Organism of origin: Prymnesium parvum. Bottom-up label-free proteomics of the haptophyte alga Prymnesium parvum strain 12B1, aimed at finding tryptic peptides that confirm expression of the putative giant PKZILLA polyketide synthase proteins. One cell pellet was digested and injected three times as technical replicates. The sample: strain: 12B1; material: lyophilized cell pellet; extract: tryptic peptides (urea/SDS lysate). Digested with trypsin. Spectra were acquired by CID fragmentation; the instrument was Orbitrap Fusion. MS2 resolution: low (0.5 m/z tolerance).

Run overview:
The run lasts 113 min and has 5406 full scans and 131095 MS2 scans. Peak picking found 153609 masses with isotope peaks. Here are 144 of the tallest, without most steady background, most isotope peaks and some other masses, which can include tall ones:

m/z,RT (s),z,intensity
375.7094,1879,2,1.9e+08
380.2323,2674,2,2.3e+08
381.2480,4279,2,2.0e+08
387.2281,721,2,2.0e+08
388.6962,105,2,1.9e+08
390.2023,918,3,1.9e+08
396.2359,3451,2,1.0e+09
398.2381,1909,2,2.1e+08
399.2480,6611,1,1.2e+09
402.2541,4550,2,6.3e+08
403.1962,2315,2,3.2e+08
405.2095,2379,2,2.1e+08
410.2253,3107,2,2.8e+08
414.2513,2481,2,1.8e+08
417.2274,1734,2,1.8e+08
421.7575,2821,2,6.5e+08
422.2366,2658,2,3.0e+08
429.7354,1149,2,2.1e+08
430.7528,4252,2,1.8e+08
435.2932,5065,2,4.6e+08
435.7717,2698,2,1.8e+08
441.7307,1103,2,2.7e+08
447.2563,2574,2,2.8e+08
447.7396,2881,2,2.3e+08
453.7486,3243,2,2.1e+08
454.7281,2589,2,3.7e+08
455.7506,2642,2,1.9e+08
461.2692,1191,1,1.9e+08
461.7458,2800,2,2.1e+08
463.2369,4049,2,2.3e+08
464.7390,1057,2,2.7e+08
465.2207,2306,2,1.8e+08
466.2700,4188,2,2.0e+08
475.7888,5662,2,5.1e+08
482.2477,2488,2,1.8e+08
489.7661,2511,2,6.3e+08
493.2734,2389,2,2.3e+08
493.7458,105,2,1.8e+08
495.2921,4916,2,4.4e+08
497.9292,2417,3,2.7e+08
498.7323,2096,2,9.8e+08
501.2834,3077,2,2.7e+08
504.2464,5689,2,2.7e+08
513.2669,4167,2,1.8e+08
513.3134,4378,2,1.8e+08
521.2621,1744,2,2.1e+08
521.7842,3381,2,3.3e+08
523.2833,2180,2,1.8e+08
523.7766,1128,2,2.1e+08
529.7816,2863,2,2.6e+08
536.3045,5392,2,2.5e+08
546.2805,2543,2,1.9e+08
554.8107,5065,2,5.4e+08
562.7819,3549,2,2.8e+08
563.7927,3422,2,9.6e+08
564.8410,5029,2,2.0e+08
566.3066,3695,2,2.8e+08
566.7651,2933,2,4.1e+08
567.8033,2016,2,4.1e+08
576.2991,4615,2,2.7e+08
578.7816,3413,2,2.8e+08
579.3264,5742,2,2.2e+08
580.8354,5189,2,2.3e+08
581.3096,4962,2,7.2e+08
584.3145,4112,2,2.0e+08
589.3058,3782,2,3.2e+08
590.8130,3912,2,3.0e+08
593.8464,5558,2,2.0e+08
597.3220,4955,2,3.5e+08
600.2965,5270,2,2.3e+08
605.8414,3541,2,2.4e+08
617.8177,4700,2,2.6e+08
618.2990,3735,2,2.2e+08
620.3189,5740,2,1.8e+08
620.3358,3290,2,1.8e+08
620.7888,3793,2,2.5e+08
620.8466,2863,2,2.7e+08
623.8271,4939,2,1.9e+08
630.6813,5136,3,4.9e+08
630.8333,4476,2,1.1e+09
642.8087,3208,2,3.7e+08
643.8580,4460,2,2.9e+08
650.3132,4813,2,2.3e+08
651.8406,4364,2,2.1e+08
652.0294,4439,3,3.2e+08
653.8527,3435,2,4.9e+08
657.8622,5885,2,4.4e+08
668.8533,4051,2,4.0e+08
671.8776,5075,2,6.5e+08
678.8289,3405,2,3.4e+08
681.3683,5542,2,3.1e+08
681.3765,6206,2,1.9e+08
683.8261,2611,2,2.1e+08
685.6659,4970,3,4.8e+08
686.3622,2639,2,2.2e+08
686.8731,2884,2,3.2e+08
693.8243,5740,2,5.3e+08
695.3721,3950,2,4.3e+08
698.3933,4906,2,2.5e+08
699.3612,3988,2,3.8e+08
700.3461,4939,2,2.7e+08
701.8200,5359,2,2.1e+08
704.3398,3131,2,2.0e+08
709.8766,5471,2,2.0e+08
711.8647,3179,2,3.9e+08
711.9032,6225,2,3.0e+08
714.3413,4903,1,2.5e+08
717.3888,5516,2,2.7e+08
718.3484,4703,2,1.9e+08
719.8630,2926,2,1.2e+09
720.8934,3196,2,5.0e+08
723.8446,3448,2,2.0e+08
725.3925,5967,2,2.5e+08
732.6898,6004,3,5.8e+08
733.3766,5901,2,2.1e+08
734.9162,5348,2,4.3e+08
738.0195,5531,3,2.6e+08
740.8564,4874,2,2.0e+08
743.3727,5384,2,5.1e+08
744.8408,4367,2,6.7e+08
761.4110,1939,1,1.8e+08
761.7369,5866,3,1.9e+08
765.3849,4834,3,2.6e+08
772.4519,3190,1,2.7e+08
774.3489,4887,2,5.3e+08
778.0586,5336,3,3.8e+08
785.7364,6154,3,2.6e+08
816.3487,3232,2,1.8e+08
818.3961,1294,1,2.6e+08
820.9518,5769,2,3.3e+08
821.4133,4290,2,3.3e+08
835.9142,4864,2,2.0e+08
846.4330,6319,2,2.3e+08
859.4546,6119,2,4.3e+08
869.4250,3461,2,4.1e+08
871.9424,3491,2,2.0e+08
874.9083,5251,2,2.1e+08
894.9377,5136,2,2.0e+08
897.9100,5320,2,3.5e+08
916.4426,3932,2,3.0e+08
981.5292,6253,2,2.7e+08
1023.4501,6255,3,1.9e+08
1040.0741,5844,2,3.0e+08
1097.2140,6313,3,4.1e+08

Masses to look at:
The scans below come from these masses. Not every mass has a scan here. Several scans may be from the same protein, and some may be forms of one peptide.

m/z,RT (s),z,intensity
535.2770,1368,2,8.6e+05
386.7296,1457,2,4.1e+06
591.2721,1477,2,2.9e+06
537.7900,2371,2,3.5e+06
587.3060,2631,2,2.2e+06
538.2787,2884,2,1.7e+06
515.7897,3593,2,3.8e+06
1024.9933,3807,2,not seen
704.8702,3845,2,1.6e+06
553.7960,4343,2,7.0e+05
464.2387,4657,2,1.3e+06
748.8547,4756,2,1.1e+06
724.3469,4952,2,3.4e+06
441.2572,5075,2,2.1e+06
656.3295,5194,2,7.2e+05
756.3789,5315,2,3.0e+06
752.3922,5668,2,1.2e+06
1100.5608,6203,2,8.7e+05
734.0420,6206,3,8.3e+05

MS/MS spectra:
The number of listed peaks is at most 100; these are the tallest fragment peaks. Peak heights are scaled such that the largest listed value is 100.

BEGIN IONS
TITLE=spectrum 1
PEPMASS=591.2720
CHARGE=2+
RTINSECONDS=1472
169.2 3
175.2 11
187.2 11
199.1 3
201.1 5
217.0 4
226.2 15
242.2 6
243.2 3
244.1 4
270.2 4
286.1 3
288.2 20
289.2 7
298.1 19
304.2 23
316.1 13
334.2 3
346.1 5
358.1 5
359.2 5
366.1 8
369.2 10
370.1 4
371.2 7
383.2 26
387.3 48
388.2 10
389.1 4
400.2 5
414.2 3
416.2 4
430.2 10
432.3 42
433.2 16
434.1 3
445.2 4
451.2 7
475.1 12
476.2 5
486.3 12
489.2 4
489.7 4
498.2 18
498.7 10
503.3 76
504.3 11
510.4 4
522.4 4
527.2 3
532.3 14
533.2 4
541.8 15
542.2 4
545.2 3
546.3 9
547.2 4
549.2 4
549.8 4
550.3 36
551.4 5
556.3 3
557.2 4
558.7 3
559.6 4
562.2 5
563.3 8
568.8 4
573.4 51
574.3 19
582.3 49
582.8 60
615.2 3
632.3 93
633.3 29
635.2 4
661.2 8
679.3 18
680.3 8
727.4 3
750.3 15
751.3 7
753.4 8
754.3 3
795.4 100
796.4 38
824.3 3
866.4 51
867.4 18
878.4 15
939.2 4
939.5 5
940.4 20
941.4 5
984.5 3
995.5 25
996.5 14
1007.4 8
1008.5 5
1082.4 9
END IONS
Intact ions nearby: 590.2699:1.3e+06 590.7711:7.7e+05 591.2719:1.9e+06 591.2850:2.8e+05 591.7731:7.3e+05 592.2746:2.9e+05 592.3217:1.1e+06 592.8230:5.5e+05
Possible peptides:
1) VSEAYEAQER	confident
What each peak is:
* 169.2 = b2-H2O+
* 175.2 = y1+
* 187.2 = b2+
* 288.2 = a3+
* 298.1 = b3-H2O+
* 304.2 = y2+
* 316.1 = b3+
* 369.2 = b4-H2O+
* 387.3 = b4+
* 388.2 = b4+ 13C
* 432.3 = y3+
* 433.2 = y3+ 13C
* 486.3 = y4-NH3+
* 498.2 = y8++
* 503.3 = y4+
* 504.3 = y4+ 13C
* 532.3 = b5-H2O+
* 533.2 = b5-H2O+ 13C
* 541.8 = y9++
* 550.3 = b5+
* 551.4 = b5+ 13C
* 582.3 = prec-H2O++
* 632.3 = y5+
* 633.3 = y5+ 13C
* 679.3 = b6+
* 680.3 = b6+ 13C
* 750.3 = b7+
* 751.3 = b7+ 13C
* 795.4 = y6+
* 796.4 = y6+ 13C
* 866.4 = y7+
* 867.4 = y7+ 13C
* 878.4 = b8+
* 995.5 = y8+
* 996.5 = y8+ 13C
* 1007.4 = b9+
* 1008.5 = b9+ 13C
* 1082.4 = y9+

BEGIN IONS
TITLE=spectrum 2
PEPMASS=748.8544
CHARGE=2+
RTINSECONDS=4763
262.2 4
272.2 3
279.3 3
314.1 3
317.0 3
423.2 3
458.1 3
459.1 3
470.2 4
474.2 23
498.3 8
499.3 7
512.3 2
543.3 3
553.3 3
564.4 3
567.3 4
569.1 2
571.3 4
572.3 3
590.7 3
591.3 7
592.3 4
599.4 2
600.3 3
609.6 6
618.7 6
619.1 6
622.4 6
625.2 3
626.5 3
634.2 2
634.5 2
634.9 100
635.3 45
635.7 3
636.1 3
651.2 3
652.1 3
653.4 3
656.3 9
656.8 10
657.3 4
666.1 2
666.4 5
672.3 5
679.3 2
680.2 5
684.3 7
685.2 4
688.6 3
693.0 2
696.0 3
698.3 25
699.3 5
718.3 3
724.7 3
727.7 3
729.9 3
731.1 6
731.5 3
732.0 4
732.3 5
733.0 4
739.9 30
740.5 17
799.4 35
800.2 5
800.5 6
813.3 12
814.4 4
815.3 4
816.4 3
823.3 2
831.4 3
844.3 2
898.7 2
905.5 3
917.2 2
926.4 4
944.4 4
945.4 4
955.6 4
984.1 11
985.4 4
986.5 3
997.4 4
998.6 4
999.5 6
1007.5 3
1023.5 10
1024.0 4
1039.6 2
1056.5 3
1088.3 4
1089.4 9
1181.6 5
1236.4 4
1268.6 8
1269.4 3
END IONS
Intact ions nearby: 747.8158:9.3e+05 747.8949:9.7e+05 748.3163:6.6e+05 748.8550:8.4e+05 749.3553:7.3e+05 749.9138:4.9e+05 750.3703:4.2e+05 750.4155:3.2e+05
Possible peptides:
1) DIPDTGVPDLPDDK	confident
What each peak is:
* 262.2 = y2+
* 423.2 = b4-H2O+
* 474.2 = y4+
* 571.3 = a6+
* 634.9 = y12++
* 684.3 = y6-H2O+
* 685.2 = y6-H2O+ 13C
* 698.3 = b7+
* 699.3 = b7+ 13C
* 739.9 = prec-H2O++
* 799.4 = y7+
* 955.6 = y9+
* 1023.5 = b10+
* 1056.5 = y10+
* 1268.6 = y12+
* 1269.4 = y12+ 13C

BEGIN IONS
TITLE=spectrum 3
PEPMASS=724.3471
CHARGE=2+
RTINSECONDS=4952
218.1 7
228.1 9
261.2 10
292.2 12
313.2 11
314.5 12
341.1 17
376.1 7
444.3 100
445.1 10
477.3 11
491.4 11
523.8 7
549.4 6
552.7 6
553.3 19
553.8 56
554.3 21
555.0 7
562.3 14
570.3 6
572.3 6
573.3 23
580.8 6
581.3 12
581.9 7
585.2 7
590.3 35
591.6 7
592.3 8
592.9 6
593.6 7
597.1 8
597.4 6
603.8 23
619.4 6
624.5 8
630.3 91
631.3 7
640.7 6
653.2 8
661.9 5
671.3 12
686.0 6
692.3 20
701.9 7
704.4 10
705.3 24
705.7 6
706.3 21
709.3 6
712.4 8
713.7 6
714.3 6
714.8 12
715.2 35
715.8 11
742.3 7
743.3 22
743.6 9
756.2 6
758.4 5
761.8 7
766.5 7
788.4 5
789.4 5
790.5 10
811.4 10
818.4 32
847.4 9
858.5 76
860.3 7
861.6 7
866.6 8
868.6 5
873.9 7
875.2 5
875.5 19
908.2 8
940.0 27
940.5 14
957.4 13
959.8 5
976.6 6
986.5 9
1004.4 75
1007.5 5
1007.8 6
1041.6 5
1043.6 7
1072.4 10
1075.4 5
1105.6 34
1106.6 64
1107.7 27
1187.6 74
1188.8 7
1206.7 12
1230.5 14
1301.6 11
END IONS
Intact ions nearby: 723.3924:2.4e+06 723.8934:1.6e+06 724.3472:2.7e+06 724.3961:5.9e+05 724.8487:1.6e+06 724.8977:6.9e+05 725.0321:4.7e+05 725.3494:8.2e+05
Possible peptides:
1) FLDDVDLGEPEAK	confident
What each peak is:
* 218.1 = y2+
* 261.2 = b2+
* 376.1 = b3+
* 444.3 = y4+
* 445.1 = y4+ 13C
* 562.3 = a5+
* 572.3 = b5-H2O+
* 573.3 = y5+
* 590.3 = b5+
* 630.3 = y6+
* 631.3 = y6+ 13C
* 705.3 = b6+
* 715.2 = prec-H2O++
* 743.3 = y7+
* 818.4 = b7+
* 847.4 = a8+
* 858.5 = y8+
* 875.5 = b8+
* 957.4 = y9+
* 986.5 = b9-H2O+
* 1004.4 = b9+
* 1072.4 = y10+
* 1187.6 = y11+
* 1188.8 = y11+ 13C
* 1230.5 = b11+
* 1301.6 = b12+

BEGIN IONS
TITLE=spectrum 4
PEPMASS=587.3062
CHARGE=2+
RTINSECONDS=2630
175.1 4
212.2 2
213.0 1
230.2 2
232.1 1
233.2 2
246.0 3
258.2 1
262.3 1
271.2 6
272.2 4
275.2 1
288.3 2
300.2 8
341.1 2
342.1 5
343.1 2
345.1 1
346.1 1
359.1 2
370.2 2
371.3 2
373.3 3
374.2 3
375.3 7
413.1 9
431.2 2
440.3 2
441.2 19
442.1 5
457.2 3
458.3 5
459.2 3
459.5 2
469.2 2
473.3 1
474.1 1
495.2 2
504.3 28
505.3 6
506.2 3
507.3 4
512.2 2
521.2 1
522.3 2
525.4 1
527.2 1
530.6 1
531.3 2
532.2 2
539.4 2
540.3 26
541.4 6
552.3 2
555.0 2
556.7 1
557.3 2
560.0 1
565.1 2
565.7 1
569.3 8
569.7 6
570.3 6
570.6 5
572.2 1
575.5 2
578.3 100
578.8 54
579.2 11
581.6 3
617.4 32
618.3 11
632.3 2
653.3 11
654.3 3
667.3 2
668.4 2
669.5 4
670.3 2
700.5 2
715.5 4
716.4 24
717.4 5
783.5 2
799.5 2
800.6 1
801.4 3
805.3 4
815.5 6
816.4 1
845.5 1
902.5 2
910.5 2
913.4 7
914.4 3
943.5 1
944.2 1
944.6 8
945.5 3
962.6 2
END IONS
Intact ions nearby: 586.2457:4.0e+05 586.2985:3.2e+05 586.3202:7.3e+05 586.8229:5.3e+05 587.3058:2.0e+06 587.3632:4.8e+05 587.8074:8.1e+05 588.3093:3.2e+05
Possible peptides:
1) QTEVVIEEAR	confident
What each peak is:
* 175.1 = y1+
* 230.2 = b2+
* 341.1 = b3-H2O+
* 342.1 = b3-NH3+
* 375.3 = y3+
* 441.2 = b4-NH3+
* 442.1 = b4-NH3+ 13C
* 458.3 = b4+
* 504.3 = y4+
* 505.3 = y4+ 13C
* 540.3 = b5-NH3+
* 541.4 = b5-NH3+ 13C
* 557.3 = b5+
* 578.3 = prec-H2O++
* 617.4 = y5+
* 618.3 = y5+ 13C
* 653.3 = b6-NH3+
* 654.3 = b6-NH3+ 13C
* 716.4 = y6+
* 717.4 = y6+ 13C
* 815.5 = y7+
* 816.4 = y7+ 13C
* 944.6 = y8+
* 945.5 = y8+ 13C

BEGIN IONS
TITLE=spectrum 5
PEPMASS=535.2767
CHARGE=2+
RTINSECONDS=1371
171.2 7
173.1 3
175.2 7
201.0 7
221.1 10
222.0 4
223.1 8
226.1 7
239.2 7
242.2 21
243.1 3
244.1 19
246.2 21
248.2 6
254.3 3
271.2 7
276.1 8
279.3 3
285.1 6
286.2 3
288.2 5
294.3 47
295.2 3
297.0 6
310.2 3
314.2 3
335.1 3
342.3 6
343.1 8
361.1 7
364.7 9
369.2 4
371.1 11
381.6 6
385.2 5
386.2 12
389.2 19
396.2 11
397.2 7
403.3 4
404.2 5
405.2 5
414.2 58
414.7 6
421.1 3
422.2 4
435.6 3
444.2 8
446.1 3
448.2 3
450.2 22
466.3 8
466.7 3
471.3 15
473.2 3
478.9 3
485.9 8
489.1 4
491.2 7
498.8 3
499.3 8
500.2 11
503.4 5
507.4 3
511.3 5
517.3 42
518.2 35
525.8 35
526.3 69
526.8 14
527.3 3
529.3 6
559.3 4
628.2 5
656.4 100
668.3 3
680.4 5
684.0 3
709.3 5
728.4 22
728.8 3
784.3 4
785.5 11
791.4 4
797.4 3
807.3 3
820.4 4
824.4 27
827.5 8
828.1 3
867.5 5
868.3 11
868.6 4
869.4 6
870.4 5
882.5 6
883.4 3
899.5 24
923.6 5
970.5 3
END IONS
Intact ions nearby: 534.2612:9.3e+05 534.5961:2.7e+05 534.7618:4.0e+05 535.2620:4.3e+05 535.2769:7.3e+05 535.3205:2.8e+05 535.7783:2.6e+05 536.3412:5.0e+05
Possible peptides:
1) VANEPPTDVK	confident
What each peak is:
* 171.2 = b2+
* 246.2 = y2+
* 343.1 = y3-H2O+
* 361.1 = y3+
* 386.2 = a4+
* 396.2 = b4-H2O+
* 414.2 = b4+
* 450.2 = y8++
* 511.3 = b5+
* 526.3 = prec-H2O++
* 559.3 = y5+
* 656.4 = y6+
* 709.3 = b7+
* 785.5 = y7+
* 824.4 = b8+
* 899.5 = y8+
* 923.6 = b9+
* 970.5 = y9+

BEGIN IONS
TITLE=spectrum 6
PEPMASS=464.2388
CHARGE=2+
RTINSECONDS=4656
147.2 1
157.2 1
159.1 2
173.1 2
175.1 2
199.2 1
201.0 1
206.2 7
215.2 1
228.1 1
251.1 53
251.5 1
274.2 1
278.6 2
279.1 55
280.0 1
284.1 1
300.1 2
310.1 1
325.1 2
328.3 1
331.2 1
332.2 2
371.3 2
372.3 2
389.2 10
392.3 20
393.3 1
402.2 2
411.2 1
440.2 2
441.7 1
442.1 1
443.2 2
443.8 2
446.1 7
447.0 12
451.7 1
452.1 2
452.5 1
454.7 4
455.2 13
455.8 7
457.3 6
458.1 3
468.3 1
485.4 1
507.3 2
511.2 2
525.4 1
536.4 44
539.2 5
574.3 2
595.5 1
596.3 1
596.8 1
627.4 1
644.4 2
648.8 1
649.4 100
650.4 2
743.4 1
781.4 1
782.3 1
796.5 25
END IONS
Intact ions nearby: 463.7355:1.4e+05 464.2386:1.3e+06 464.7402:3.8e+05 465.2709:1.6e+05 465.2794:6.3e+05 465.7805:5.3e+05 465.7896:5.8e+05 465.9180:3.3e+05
Possible peptides:
1) MFIFGGQK	confident
What each peak is:
* 251.1 = a2+
* 279.1 = b2+
* 389.2 = y4+
* 392.3 = b3+
* 393.3 = b3+ 13C
* 455.2 = prec-H2O++
* 536.4 = y5+
* 539.2 = b4+
* 649.4 = y6+
* 650.4 = y6+ 13C
* 796.5 = y7+

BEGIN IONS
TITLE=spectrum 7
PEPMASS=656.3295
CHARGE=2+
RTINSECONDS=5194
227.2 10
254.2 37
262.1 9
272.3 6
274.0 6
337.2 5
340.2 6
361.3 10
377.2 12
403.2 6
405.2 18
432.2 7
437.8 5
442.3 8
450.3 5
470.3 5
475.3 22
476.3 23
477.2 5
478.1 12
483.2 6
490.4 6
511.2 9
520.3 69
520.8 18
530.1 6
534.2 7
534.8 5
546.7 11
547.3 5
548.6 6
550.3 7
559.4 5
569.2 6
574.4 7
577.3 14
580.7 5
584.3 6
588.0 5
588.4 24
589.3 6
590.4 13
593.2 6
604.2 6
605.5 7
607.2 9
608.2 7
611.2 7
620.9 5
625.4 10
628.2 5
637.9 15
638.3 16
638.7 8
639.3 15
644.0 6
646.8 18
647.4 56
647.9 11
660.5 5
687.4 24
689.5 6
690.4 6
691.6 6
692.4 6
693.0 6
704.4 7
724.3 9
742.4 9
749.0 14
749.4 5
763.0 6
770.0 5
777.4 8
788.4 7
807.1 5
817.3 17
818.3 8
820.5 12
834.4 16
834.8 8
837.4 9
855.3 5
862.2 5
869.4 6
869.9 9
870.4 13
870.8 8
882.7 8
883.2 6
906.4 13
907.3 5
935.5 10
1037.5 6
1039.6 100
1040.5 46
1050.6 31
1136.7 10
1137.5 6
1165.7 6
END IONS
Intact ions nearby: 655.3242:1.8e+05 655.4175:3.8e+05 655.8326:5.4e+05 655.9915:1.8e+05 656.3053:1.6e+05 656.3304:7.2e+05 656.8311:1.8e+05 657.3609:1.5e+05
Possible peptides:
1) FNDTFVLNVDK	confident
What each peak is:
* 262.1 = b2+ or y2+
* 361.3 = y3+
* 377.2 = b3+
* 450.3 = a4+
* 475.3 = y4+
* 478.1 = b4+
* 588.4 = y5+
* 589.3 = y5+ 13C
* 607.2 = b5-H2O+
* 625.4 = b5+
* 647.4 = prec-H2O++
* 687.4 = y6+
* 724.3 = b6+
* 820.5 = b7-NH3+
* 834.4 = y7+
* 837.4 = b7+
* 935.5 = y8+
* 1050.6 = y9+
* 1165.7 = b10+

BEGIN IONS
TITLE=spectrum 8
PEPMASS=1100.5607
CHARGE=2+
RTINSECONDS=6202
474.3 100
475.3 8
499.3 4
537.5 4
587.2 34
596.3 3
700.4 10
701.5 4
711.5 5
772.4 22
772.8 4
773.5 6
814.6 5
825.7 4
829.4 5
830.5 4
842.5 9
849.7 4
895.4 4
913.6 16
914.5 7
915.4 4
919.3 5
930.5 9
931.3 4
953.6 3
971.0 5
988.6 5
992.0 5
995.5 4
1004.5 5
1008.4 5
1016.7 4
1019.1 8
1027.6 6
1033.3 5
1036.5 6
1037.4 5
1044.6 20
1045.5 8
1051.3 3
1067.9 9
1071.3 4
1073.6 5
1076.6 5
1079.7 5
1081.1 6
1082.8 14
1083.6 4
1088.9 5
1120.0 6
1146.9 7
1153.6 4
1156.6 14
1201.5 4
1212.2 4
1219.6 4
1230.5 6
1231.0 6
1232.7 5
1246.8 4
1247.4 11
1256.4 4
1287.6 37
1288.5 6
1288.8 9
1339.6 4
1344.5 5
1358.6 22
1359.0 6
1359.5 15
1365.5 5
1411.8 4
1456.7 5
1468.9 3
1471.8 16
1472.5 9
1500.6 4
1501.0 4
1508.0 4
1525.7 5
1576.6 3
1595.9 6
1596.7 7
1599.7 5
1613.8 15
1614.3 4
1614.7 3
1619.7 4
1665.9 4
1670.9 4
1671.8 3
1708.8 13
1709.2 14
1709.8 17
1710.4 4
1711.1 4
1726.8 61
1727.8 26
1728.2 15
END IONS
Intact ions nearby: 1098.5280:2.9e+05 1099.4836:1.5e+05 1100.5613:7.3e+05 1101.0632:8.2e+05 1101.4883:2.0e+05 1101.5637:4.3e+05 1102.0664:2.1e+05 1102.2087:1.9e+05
Possible peptides:
1) VLTTDAQIAGWNTELLPSDR	confident
What each peak is:
* 474.3 = y4+
* 475.3 = y4+ 13C
* 587.2 = y5+
* 700.4 = y6+
* 829.4 = y7+
* 842.5 = b8+
* 895.4 = b9-H2O+
* 913.6 = b9+
* 914.5 = b9+ 13C
* 930.5 = y8+
* 931.3 = y8+ 13C
* 1027.6 = y9-NH3+
* 1044.6 = y9+
* 1045.5 = y9+ 13C
* 1156.6 = b11+
* 1287.6 = y11+
* 1288.5 = y11+ 13C
* 1358.6 = y12+
* 1471.8 = y13+
* 1595.9 = b15-H2O+
* 1596.7 = b15-NH3+
* 1613.8 = b15+
* 1670.9 = y15+
* 1671.8 = y15+ 13C
* 1708.8 = b16-H2O+
* 1709.8 = b16-NH3+
* 1726.8 = b16+
* 1727.8 = b16+ 13C

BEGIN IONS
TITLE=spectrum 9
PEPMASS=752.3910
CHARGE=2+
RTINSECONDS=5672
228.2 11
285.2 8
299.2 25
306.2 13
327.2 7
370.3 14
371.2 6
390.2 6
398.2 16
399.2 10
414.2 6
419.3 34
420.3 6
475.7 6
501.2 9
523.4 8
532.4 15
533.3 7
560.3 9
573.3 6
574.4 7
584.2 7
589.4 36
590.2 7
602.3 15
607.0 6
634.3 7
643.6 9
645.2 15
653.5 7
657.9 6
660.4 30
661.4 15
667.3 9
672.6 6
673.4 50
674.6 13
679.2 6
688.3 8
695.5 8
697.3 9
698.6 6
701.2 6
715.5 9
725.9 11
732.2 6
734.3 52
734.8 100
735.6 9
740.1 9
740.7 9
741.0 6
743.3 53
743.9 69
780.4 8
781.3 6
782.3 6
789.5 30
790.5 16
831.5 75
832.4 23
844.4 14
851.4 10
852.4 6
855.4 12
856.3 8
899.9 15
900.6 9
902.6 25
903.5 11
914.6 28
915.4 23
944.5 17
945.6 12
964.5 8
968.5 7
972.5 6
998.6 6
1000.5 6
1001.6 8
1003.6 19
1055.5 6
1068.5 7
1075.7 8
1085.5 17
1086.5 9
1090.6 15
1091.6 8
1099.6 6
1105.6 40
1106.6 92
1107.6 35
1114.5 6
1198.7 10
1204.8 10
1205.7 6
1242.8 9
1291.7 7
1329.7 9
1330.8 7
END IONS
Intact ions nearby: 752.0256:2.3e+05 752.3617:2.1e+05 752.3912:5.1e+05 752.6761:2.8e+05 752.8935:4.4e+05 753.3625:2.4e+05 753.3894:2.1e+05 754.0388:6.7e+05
Possible peptides:
1) GLENSTLEAGLLMR	confident
What each peak is:
* 306.2 = y2+
* 414.2 = b4+
* 419.3 = y3+
* 420.3 = y3+ 13C
* 501.2 = b5+
* 532.4 = y4+
* 533.3 = y4+ 13C
* 574.4 = a6+
* 584.2 = b6-H2O+
* 589.4 = y5+
* 590.2 = y5+ 13C
* 602.3 = b6+
* 660.4 = y6+
* 661.4 = y6+ 13C
* 667.3 = y12++
* 697.3 = b7-H2O+
* 743.9 = prec-H2O++
* 789.5 = y7+
* 790.5 = y7+ 13C
* 844.4 = b8+
* 902.6 = y8+
* 903.5 = y8+ 13C
* 944.5 = a10+
* 972.5 = b10+
* 1003.6 = y9+
* 1068.5 = b11-NH3+
* 1085.5 = b11+
* 1086.5 = b11+ 13C
* 1090.6 = y10+
* 1091.6 = y10+ 13C
* 1198.7 = b12+
* 1204.8 = y11+
* 1205.7 = y11+ 13C
* 1329.7 = b13+
* 1330.8 = b13+ 13C

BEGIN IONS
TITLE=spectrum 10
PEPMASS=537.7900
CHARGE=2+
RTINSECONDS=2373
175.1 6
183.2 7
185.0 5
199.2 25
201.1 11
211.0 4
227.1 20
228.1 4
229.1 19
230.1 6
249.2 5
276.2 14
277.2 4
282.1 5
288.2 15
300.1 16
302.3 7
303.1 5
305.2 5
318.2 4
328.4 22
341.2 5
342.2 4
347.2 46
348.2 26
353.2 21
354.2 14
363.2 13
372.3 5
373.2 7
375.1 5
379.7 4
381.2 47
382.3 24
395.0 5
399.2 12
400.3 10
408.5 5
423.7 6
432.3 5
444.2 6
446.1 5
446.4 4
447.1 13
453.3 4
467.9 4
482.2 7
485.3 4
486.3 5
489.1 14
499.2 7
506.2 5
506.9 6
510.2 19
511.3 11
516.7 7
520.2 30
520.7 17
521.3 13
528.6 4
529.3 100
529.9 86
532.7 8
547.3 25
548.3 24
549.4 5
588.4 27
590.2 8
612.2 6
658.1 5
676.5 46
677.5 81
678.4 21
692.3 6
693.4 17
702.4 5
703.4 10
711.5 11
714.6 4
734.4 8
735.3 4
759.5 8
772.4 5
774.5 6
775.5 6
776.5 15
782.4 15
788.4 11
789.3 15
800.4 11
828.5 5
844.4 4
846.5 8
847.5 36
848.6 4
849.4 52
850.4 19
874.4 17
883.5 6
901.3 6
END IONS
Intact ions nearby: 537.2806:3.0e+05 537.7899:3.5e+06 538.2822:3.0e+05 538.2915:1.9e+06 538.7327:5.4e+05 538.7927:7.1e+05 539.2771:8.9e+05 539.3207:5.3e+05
Possible peptides:
1) EVAVETVATR	confident
What each peak is:
* 175.1 = y1+
* 201.1 = a2+
* 229.1 = b2+
* 276.2 = y2+
* 282.1 = b3-H2O+
* 300.1 = b3+
* 347.2 = y3+
* 381.2 = b4-H2O+
* 399.2 = b4+
* 510.2 = b5-H2O+
* 547.3 = y5+
* 676.5 = y6+
* 828.5 = y8-H2O+
* 846.5 = y8+

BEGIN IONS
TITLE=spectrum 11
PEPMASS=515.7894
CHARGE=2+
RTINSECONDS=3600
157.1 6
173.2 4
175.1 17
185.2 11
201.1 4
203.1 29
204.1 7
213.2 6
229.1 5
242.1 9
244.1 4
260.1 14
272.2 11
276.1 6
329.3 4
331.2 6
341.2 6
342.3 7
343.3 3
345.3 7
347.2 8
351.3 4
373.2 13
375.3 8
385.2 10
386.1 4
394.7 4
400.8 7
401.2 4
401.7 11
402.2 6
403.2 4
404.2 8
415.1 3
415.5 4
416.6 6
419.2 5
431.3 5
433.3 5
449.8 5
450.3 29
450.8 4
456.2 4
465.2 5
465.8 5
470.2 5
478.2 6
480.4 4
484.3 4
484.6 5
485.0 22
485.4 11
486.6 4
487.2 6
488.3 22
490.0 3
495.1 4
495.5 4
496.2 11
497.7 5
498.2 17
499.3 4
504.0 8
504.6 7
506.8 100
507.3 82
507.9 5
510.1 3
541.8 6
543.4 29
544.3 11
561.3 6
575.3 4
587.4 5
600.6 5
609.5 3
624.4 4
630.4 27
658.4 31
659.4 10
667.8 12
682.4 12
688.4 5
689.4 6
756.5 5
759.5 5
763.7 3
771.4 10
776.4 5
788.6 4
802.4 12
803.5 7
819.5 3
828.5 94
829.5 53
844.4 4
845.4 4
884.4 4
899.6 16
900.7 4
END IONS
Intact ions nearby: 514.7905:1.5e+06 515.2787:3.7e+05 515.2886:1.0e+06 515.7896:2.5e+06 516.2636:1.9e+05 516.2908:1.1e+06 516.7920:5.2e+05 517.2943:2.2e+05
Possible peptides:
1) TTGLDPVSLK	confident
What each peak is:
* 175.1 = a2+
* 185.2 = b2-H2O+
* 203.1 = b2+
* 242.1 = b3-H2O+
* 260.1 = b3+
* 272.2 = y5++
* 345.3 = a4+
* 347.2 = y3+
* 373.2 = b4+
* 470.2 = b5-H2O+
* 488.3 = b5+
* 506.8 = prec-H2O++
* 543.4 = y5+
* 544.3 = y5+ 13C
* 658.4 = y6+
* 659.4 = y6+ 13C
* 771.4 = b8+ or y7+
* 828.5 = y8+
* 829.5 = y8+ 13C

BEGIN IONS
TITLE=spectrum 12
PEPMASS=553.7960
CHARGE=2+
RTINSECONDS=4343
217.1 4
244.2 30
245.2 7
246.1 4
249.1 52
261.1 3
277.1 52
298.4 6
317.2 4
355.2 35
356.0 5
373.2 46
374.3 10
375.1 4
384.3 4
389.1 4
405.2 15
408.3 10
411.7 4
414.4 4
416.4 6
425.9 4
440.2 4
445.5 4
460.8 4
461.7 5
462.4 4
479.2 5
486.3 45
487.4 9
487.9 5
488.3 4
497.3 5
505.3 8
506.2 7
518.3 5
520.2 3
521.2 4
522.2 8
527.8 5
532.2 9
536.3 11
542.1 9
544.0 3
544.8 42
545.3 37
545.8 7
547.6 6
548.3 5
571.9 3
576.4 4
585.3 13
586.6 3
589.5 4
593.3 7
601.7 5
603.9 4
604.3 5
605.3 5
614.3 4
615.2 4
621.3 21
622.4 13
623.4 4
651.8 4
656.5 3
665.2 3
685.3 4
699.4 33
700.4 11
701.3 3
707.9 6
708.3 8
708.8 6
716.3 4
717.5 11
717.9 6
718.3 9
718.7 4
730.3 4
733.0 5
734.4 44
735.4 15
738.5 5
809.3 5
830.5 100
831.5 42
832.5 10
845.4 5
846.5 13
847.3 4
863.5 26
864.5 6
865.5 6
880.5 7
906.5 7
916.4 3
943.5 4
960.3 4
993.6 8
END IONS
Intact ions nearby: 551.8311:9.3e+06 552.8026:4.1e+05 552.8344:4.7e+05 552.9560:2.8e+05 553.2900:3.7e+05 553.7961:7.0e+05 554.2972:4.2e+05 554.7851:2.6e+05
Possible peptides:
1) LYMNVIEPK	confident
What each peak is:
* 244.2 = y2+
* 249.1 = a2+
* 277.1 = b2+
* 355.2 = y3-H2O+
* 373.2 = y3+
* 374.3 = y3+ 13C
* 408.3 = b3+
* 486.3 = y4+
* 487.4 = y4+ 13C
* 505.3 = b4-NH3+
* 522.2 = b4+
* 544.8 = prec-H2O++
* 585.3 = y5+
* 604.3 = b5-NH3+
* 621.3 = b5+
* 699.4 = y6+
* 700.4 = y6+ 13C
* 717.5 = b6-NH3+
* 734.4 = b6+
* 735.4 = b6+ 13C
* 830.5 = y7+
* 831.5 = y7+ 13C
* 845.4 = b7-H2O+
* 846.5 = b7-NH3+
* 847.3 = b7-NH3+ 13C
* 863.5 = b7+
* 864.5 = b7+ 13C
* 943.5 = b8-NH3+
* 993.6 = y8+

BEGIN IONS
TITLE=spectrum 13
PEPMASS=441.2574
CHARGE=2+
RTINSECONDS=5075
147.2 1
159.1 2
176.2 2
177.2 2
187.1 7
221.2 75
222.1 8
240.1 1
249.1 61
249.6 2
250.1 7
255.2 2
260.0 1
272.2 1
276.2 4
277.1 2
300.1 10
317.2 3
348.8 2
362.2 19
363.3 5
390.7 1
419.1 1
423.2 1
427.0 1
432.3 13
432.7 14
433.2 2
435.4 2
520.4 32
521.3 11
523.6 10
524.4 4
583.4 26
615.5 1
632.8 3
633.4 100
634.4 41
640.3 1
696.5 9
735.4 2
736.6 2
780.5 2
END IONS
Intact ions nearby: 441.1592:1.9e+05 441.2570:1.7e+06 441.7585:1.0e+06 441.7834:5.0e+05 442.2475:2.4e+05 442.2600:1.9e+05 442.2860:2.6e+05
Possible peptides:
1) TFLPYLK	confident
What each peak is:
* 221.2 = a2+
* 249.1 = b2+
* 317.2 = y5++
* 362.2 = b3+
* 363.3 = b3+ 13C
* 432.3 = prec-H2O++
* 520.4 = y4+
* 521.3 = y4+ 13C
* 633.4 = y5+
* 634.4 = y5+ 13C
* 735.4 = b6+

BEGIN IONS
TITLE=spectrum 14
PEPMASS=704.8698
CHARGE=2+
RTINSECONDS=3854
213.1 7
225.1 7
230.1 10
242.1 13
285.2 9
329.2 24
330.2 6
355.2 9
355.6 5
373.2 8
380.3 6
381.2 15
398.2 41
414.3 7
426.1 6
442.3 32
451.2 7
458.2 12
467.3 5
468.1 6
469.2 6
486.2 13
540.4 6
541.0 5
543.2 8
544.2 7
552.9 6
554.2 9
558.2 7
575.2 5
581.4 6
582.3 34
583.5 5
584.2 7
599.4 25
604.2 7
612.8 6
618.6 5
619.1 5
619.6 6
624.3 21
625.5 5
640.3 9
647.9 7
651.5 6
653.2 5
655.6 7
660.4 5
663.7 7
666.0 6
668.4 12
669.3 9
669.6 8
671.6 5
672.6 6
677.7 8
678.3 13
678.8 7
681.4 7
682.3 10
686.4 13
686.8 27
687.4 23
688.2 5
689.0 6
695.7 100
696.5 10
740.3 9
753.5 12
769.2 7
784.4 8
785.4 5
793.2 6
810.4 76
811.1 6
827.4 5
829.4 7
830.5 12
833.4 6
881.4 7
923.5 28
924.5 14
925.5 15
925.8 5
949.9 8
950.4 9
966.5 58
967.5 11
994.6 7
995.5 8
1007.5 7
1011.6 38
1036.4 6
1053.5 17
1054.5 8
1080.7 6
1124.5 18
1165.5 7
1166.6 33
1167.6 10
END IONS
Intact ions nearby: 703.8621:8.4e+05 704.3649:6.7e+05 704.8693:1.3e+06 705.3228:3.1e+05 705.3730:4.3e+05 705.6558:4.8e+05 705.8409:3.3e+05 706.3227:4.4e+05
Possible peptides:
1) LSGDLLGGNPSPPGK	confident
What each peak is:
* 230.1 = a3+
* 355.2 = b4-H2O+
* 373.2 = b4+
* 380.3 = y4-H2O+
* 381.2 = y4-NH3+
* 398.2 = y4+
* 458.2 = a5+
* 467.3 = y5-H2O+
* 486.2 = b5+
* 582.3 = y6+
* 583.5 = y6+ 13C
* 599.4 = b6+
* 678.3 = y7-H2O+
* 695.7 = prec-H2O++
* 753.5 = y8+
* 810.4 = y9+
* 827.4 = b9+
* 923.5 = y10+
* 1011.6 = b11+

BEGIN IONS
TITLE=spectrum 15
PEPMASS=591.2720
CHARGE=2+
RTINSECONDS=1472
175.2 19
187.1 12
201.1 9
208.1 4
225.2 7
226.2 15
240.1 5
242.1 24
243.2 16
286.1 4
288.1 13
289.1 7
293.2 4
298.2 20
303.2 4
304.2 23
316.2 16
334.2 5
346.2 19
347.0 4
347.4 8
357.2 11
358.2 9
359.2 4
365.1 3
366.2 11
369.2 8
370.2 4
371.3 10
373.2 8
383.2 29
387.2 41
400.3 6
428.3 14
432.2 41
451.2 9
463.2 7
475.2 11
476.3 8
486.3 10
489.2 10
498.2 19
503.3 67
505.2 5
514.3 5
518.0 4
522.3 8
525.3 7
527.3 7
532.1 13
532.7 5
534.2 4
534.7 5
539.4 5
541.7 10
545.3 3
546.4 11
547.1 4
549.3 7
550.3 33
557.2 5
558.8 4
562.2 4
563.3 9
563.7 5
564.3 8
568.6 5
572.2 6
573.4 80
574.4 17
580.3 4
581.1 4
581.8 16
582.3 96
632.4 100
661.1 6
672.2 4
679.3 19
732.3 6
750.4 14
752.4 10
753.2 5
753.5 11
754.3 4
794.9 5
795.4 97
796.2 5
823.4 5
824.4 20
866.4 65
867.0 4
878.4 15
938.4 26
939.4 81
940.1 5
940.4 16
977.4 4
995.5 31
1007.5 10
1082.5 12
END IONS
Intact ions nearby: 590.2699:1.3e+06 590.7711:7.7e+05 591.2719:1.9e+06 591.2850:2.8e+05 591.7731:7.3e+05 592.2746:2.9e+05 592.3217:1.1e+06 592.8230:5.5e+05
Same precursor as scan 1 and at about the same time. The peaks in common include that scan's y4+, y5+, y6+, y7+, y8+, y8++, y9+ and y9++.
Possible peptides:
1) VSEAYEAQER	confident
What each peak is:
* 175.2 = y1+
* 187.1 = b2+
* 288.1 = a3+
* 298.2 = b3-H2O+
* 304.2 = y2+
* 316.2 = b3+
* 369.2 = b4-H2O+
* 387.2 = b4+
* 432.2 = y3+
* 486.3 = y4-NH3+
* 498.2 = y8++
* 503.3 = y4+
* 522.3 = a5+
* 541.7 = y9++
* 550.3 = b5+
* 582.3 = prec-H2O++
* 632.4 = y5+
* 679.3 = b6+
* 732.3 = b7-H2O+
* 750.4 = b7+
* 795.4 = y6+
* 796.2 = y6+ 13C
* 866.4 = y7+
* 878.4 = b8+
* 977.4 = y8-H2O+
* 995.5 = y8+
* 1007.5 = b9+
* 1082.5 = y9+

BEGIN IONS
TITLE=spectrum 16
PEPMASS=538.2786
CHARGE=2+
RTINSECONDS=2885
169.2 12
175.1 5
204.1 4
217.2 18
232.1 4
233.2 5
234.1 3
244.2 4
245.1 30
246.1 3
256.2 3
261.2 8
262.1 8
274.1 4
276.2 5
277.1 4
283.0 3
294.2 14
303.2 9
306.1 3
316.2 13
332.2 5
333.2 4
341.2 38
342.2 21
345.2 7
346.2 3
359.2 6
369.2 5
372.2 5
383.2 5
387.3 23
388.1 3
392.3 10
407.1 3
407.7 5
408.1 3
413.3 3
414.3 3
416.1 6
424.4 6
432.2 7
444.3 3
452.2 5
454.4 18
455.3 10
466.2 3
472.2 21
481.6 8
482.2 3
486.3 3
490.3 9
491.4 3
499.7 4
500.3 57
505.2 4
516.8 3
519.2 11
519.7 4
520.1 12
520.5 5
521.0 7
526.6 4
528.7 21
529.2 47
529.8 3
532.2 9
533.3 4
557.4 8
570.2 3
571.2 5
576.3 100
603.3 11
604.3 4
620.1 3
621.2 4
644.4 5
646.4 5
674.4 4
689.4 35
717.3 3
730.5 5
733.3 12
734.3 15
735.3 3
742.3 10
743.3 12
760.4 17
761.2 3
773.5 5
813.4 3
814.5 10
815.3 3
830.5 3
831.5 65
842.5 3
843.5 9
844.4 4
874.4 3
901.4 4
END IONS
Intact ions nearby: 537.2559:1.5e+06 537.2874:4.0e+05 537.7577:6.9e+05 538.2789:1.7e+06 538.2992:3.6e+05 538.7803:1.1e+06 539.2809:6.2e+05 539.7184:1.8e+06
Possible peptides:
1) LMAALGSEGAR	confident
What each peak is:
* 175.1 = y1+
* 217.2 = a2+
* 245.1 = b2+
* 246.1 = y2+
* 303.2 = y3+
* 316.2 = b3+
* 359.2 = a4+
* 369.2 = b4-H2O+
* 387.3 = b4+
* 388.1 = b4+ 13C
* 432.2 = y4+
* 482.2 = b5-H2O+
* 500.3 = b5+
* 519.2 = y5+
* 529.2 = prec-H2O++
* 557.4 = b6+
* 576.3 = y6+
* 644.4 = b7+
* 689.4 = y7+
* 743.3 = y8-NH3+
* 760.4 = y8+
* 773.5 = b8+
* 813.4 = y9-H2O+
* 814.5 = y9-NH3+
* 815.3 = y9-NH3+ 13C
* 830.5 = b9+
* 831.5 = y9+
* 901.4 = b10+

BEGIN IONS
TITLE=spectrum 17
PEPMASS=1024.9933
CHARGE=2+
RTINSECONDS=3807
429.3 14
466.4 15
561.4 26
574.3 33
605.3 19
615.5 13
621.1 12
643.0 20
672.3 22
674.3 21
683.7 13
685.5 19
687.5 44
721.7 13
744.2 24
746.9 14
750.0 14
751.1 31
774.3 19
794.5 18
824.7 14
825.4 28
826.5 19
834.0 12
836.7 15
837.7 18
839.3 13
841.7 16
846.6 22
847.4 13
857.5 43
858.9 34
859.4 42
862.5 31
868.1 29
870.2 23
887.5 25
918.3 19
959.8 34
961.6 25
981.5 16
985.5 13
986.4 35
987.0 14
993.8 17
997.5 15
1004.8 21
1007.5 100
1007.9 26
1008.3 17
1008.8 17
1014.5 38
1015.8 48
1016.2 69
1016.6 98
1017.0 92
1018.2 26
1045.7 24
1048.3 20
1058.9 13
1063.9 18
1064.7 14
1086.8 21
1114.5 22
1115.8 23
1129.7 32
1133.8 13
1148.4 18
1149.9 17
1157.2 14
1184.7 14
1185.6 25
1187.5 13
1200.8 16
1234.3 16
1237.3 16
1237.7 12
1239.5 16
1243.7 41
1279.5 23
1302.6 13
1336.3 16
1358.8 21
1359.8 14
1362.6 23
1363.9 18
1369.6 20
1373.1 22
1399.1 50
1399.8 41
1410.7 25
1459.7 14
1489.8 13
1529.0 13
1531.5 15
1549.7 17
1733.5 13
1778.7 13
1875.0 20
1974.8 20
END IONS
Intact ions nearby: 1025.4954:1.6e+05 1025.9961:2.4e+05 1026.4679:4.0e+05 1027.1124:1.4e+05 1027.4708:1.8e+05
Possible peptides:
1) QFNEATDEKEAVIAQAER	confident
What each peak is:
* 574.3 = y5+
* 674.3 = b6-NH3+
* 687.5 = y6+
* 857.5 = y8+
* 887.5 = y16++
* 918.3 = b8-NH3+
* 986.4 = y9+
* 1016.2 = prec-H2O++
* 1114.5 = y10+
* 1243.7 = y11+
* 1358.8 = y12+
* 1359.8 = y12+ 13C
* 1362.6 = b12+
* 1459.7 = y13+
* 1875.0 = b17+

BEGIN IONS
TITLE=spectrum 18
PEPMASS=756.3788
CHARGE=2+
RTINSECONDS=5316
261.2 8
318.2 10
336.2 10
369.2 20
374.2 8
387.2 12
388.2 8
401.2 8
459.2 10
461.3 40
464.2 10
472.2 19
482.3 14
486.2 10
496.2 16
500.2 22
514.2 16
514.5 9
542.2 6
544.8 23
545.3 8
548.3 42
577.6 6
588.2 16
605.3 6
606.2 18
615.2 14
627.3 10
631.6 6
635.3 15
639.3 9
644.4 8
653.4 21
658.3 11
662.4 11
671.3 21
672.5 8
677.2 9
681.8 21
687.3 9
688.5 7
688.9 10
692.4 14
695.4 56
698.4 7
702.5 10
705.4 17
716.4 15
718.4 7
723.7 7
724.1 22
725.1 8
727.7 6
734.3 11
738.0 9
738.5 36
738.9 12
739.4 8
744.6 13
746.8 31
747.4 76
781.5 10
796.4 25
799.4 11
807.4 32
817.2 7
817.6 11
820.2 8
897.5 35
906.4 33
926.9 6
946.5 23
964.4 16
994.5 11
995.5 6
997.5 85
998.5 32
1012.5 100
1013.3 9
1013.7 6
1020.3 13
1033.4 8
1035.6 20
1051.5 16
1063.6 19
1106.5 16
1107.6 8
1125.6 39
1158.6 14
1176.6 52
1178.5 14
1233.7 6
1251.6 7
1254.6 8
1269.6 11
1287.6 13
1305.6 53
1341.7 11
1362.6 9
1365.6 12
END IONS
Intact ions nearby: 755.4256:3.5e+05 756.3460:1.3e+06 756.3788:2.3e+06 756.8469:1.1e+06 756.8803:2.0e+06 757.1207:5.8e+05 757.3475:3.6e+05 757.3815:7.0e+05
Possible peptides:
1) GLSEIDTTFSSLNK	confident
What each peak is:
* 261.2 = y2+
* 369.2 = b4-H2O+
* 374.2 = y3+
* 387.2 = b4+
* 461.3 = y4+
* 472.2 = a5+
* 482.3 = b5-H2O+
* 500.2 = b5+
* 548.3 = y5+
* 615.2 = b6+
* 671.3 = y12++
* 695.4 = y6+
* 698.4 = b7-H2O+
* 716.4 = b7+
* 747.4 = prec-H2O++
* 796.4 = y7+
* 799.4 = b8-H2O+
* 897.5 = y8+
* 946.5 = b9-H2O+
* 964.4 = b9+
* 1012.5 = y9+
* 1033.4 = b10-H2O+
* 1051.5 = b10+
* 1125.6 = y10+
* 1233.7 = b12-H2O+
* 1251.6 = b12+
* 1254.6 = y11+
* 1341.7 = y12+
* 1365.6 = b13+

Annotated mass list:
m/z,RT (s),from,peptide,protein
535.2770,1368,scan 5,VANEPPTDVK,IPT/TIG domain-containing protein (A0AB34JN64)
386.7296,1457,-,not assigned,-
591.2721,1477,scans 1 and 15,VSEAYEAQER,IPT/TIG domain-containing protein (A0AB34JN64)
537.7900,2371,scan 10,EVAVETVATR,IPT/TIG domain-containing protein (A0AB34JN64)
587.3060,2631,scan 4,QTEVVIEEAR,IPT/TIG domain-containing protein (A0AB34JN64)
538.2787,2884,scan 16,LMAALGSEGAR,IPT/TIG domain-containing protein (A0AB34JN64)
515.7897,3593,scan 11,TTGLDPVSLK,IPT/TIG domain-containing protein (A0AB34JN64)
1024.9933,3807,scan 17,QFNEATDEKEAVIAQAER,IPT/TIG domain-containing protein (A0AB34JN64)
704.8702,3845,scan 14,LSGDLLGGNPSPPGK,IPT/TIG domain-containing protein (A0AB34JN64)
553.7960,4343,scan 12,LYMNVIEPK,IPT/TIG domain-containing protein (A0AB34JN64)
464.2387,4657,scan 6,MFIFGGQK,IPT/TIG domain-containing protein (A0AB34JN64)
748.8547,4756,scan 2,DIPDTGVPDLPDDK,IPT/TIG domain-containing protein (A0AB34JN64)
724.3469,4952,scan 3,FLDDVDLGEPEAK,IPT/TIG domain-containing protein (A0AB34JN64)
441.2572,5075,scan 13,TFLPYLK,IPT/TIG domain-containing protein (A0AB34JN64)
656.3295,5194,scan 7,FNDTFVLNVDK,IPT/TIG domain-containing protein (A0AB34JN64)
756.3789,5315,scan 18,GLSEIDTTFSSLNK,IPT/TIG domain-containing protein (A0AB34JN64)
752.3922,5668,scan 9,GLENSTLEAGLLMR,IPT/TIG domain-containing protein (A0AB34JN64)
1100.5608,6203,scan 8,VLTTDAQIAGWNTELLPSDR,IPT/TIG domain-containing protein (A0AB34JN64)
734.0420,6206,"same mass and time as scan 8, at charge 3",VLTTDAQIAGWNTELLPSDR,IPT/TIG domain-containing protein (A0AB34JN64)

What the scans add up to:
- Scans 1, 2, 3, 4, 5, 6, 7, 8, 9, 10, 11, 12, 13, 14, 15, 16, 17 and 18: 17 peptides of IPT/TIG domain-containing protein (AB1Y20_017818, A0AB34JN64). These scans cover residues 115-125, 289-296, 502-511, 614-627, 799-807, 945-958, 1813-1827, 1860-1873, 1920-1929, 2814-2826, 2843-2852, 3147-3164, 3175-3185, 3229-3235, 3256-3275, 3494-3503 and 3893-3902 of its 4402 residues.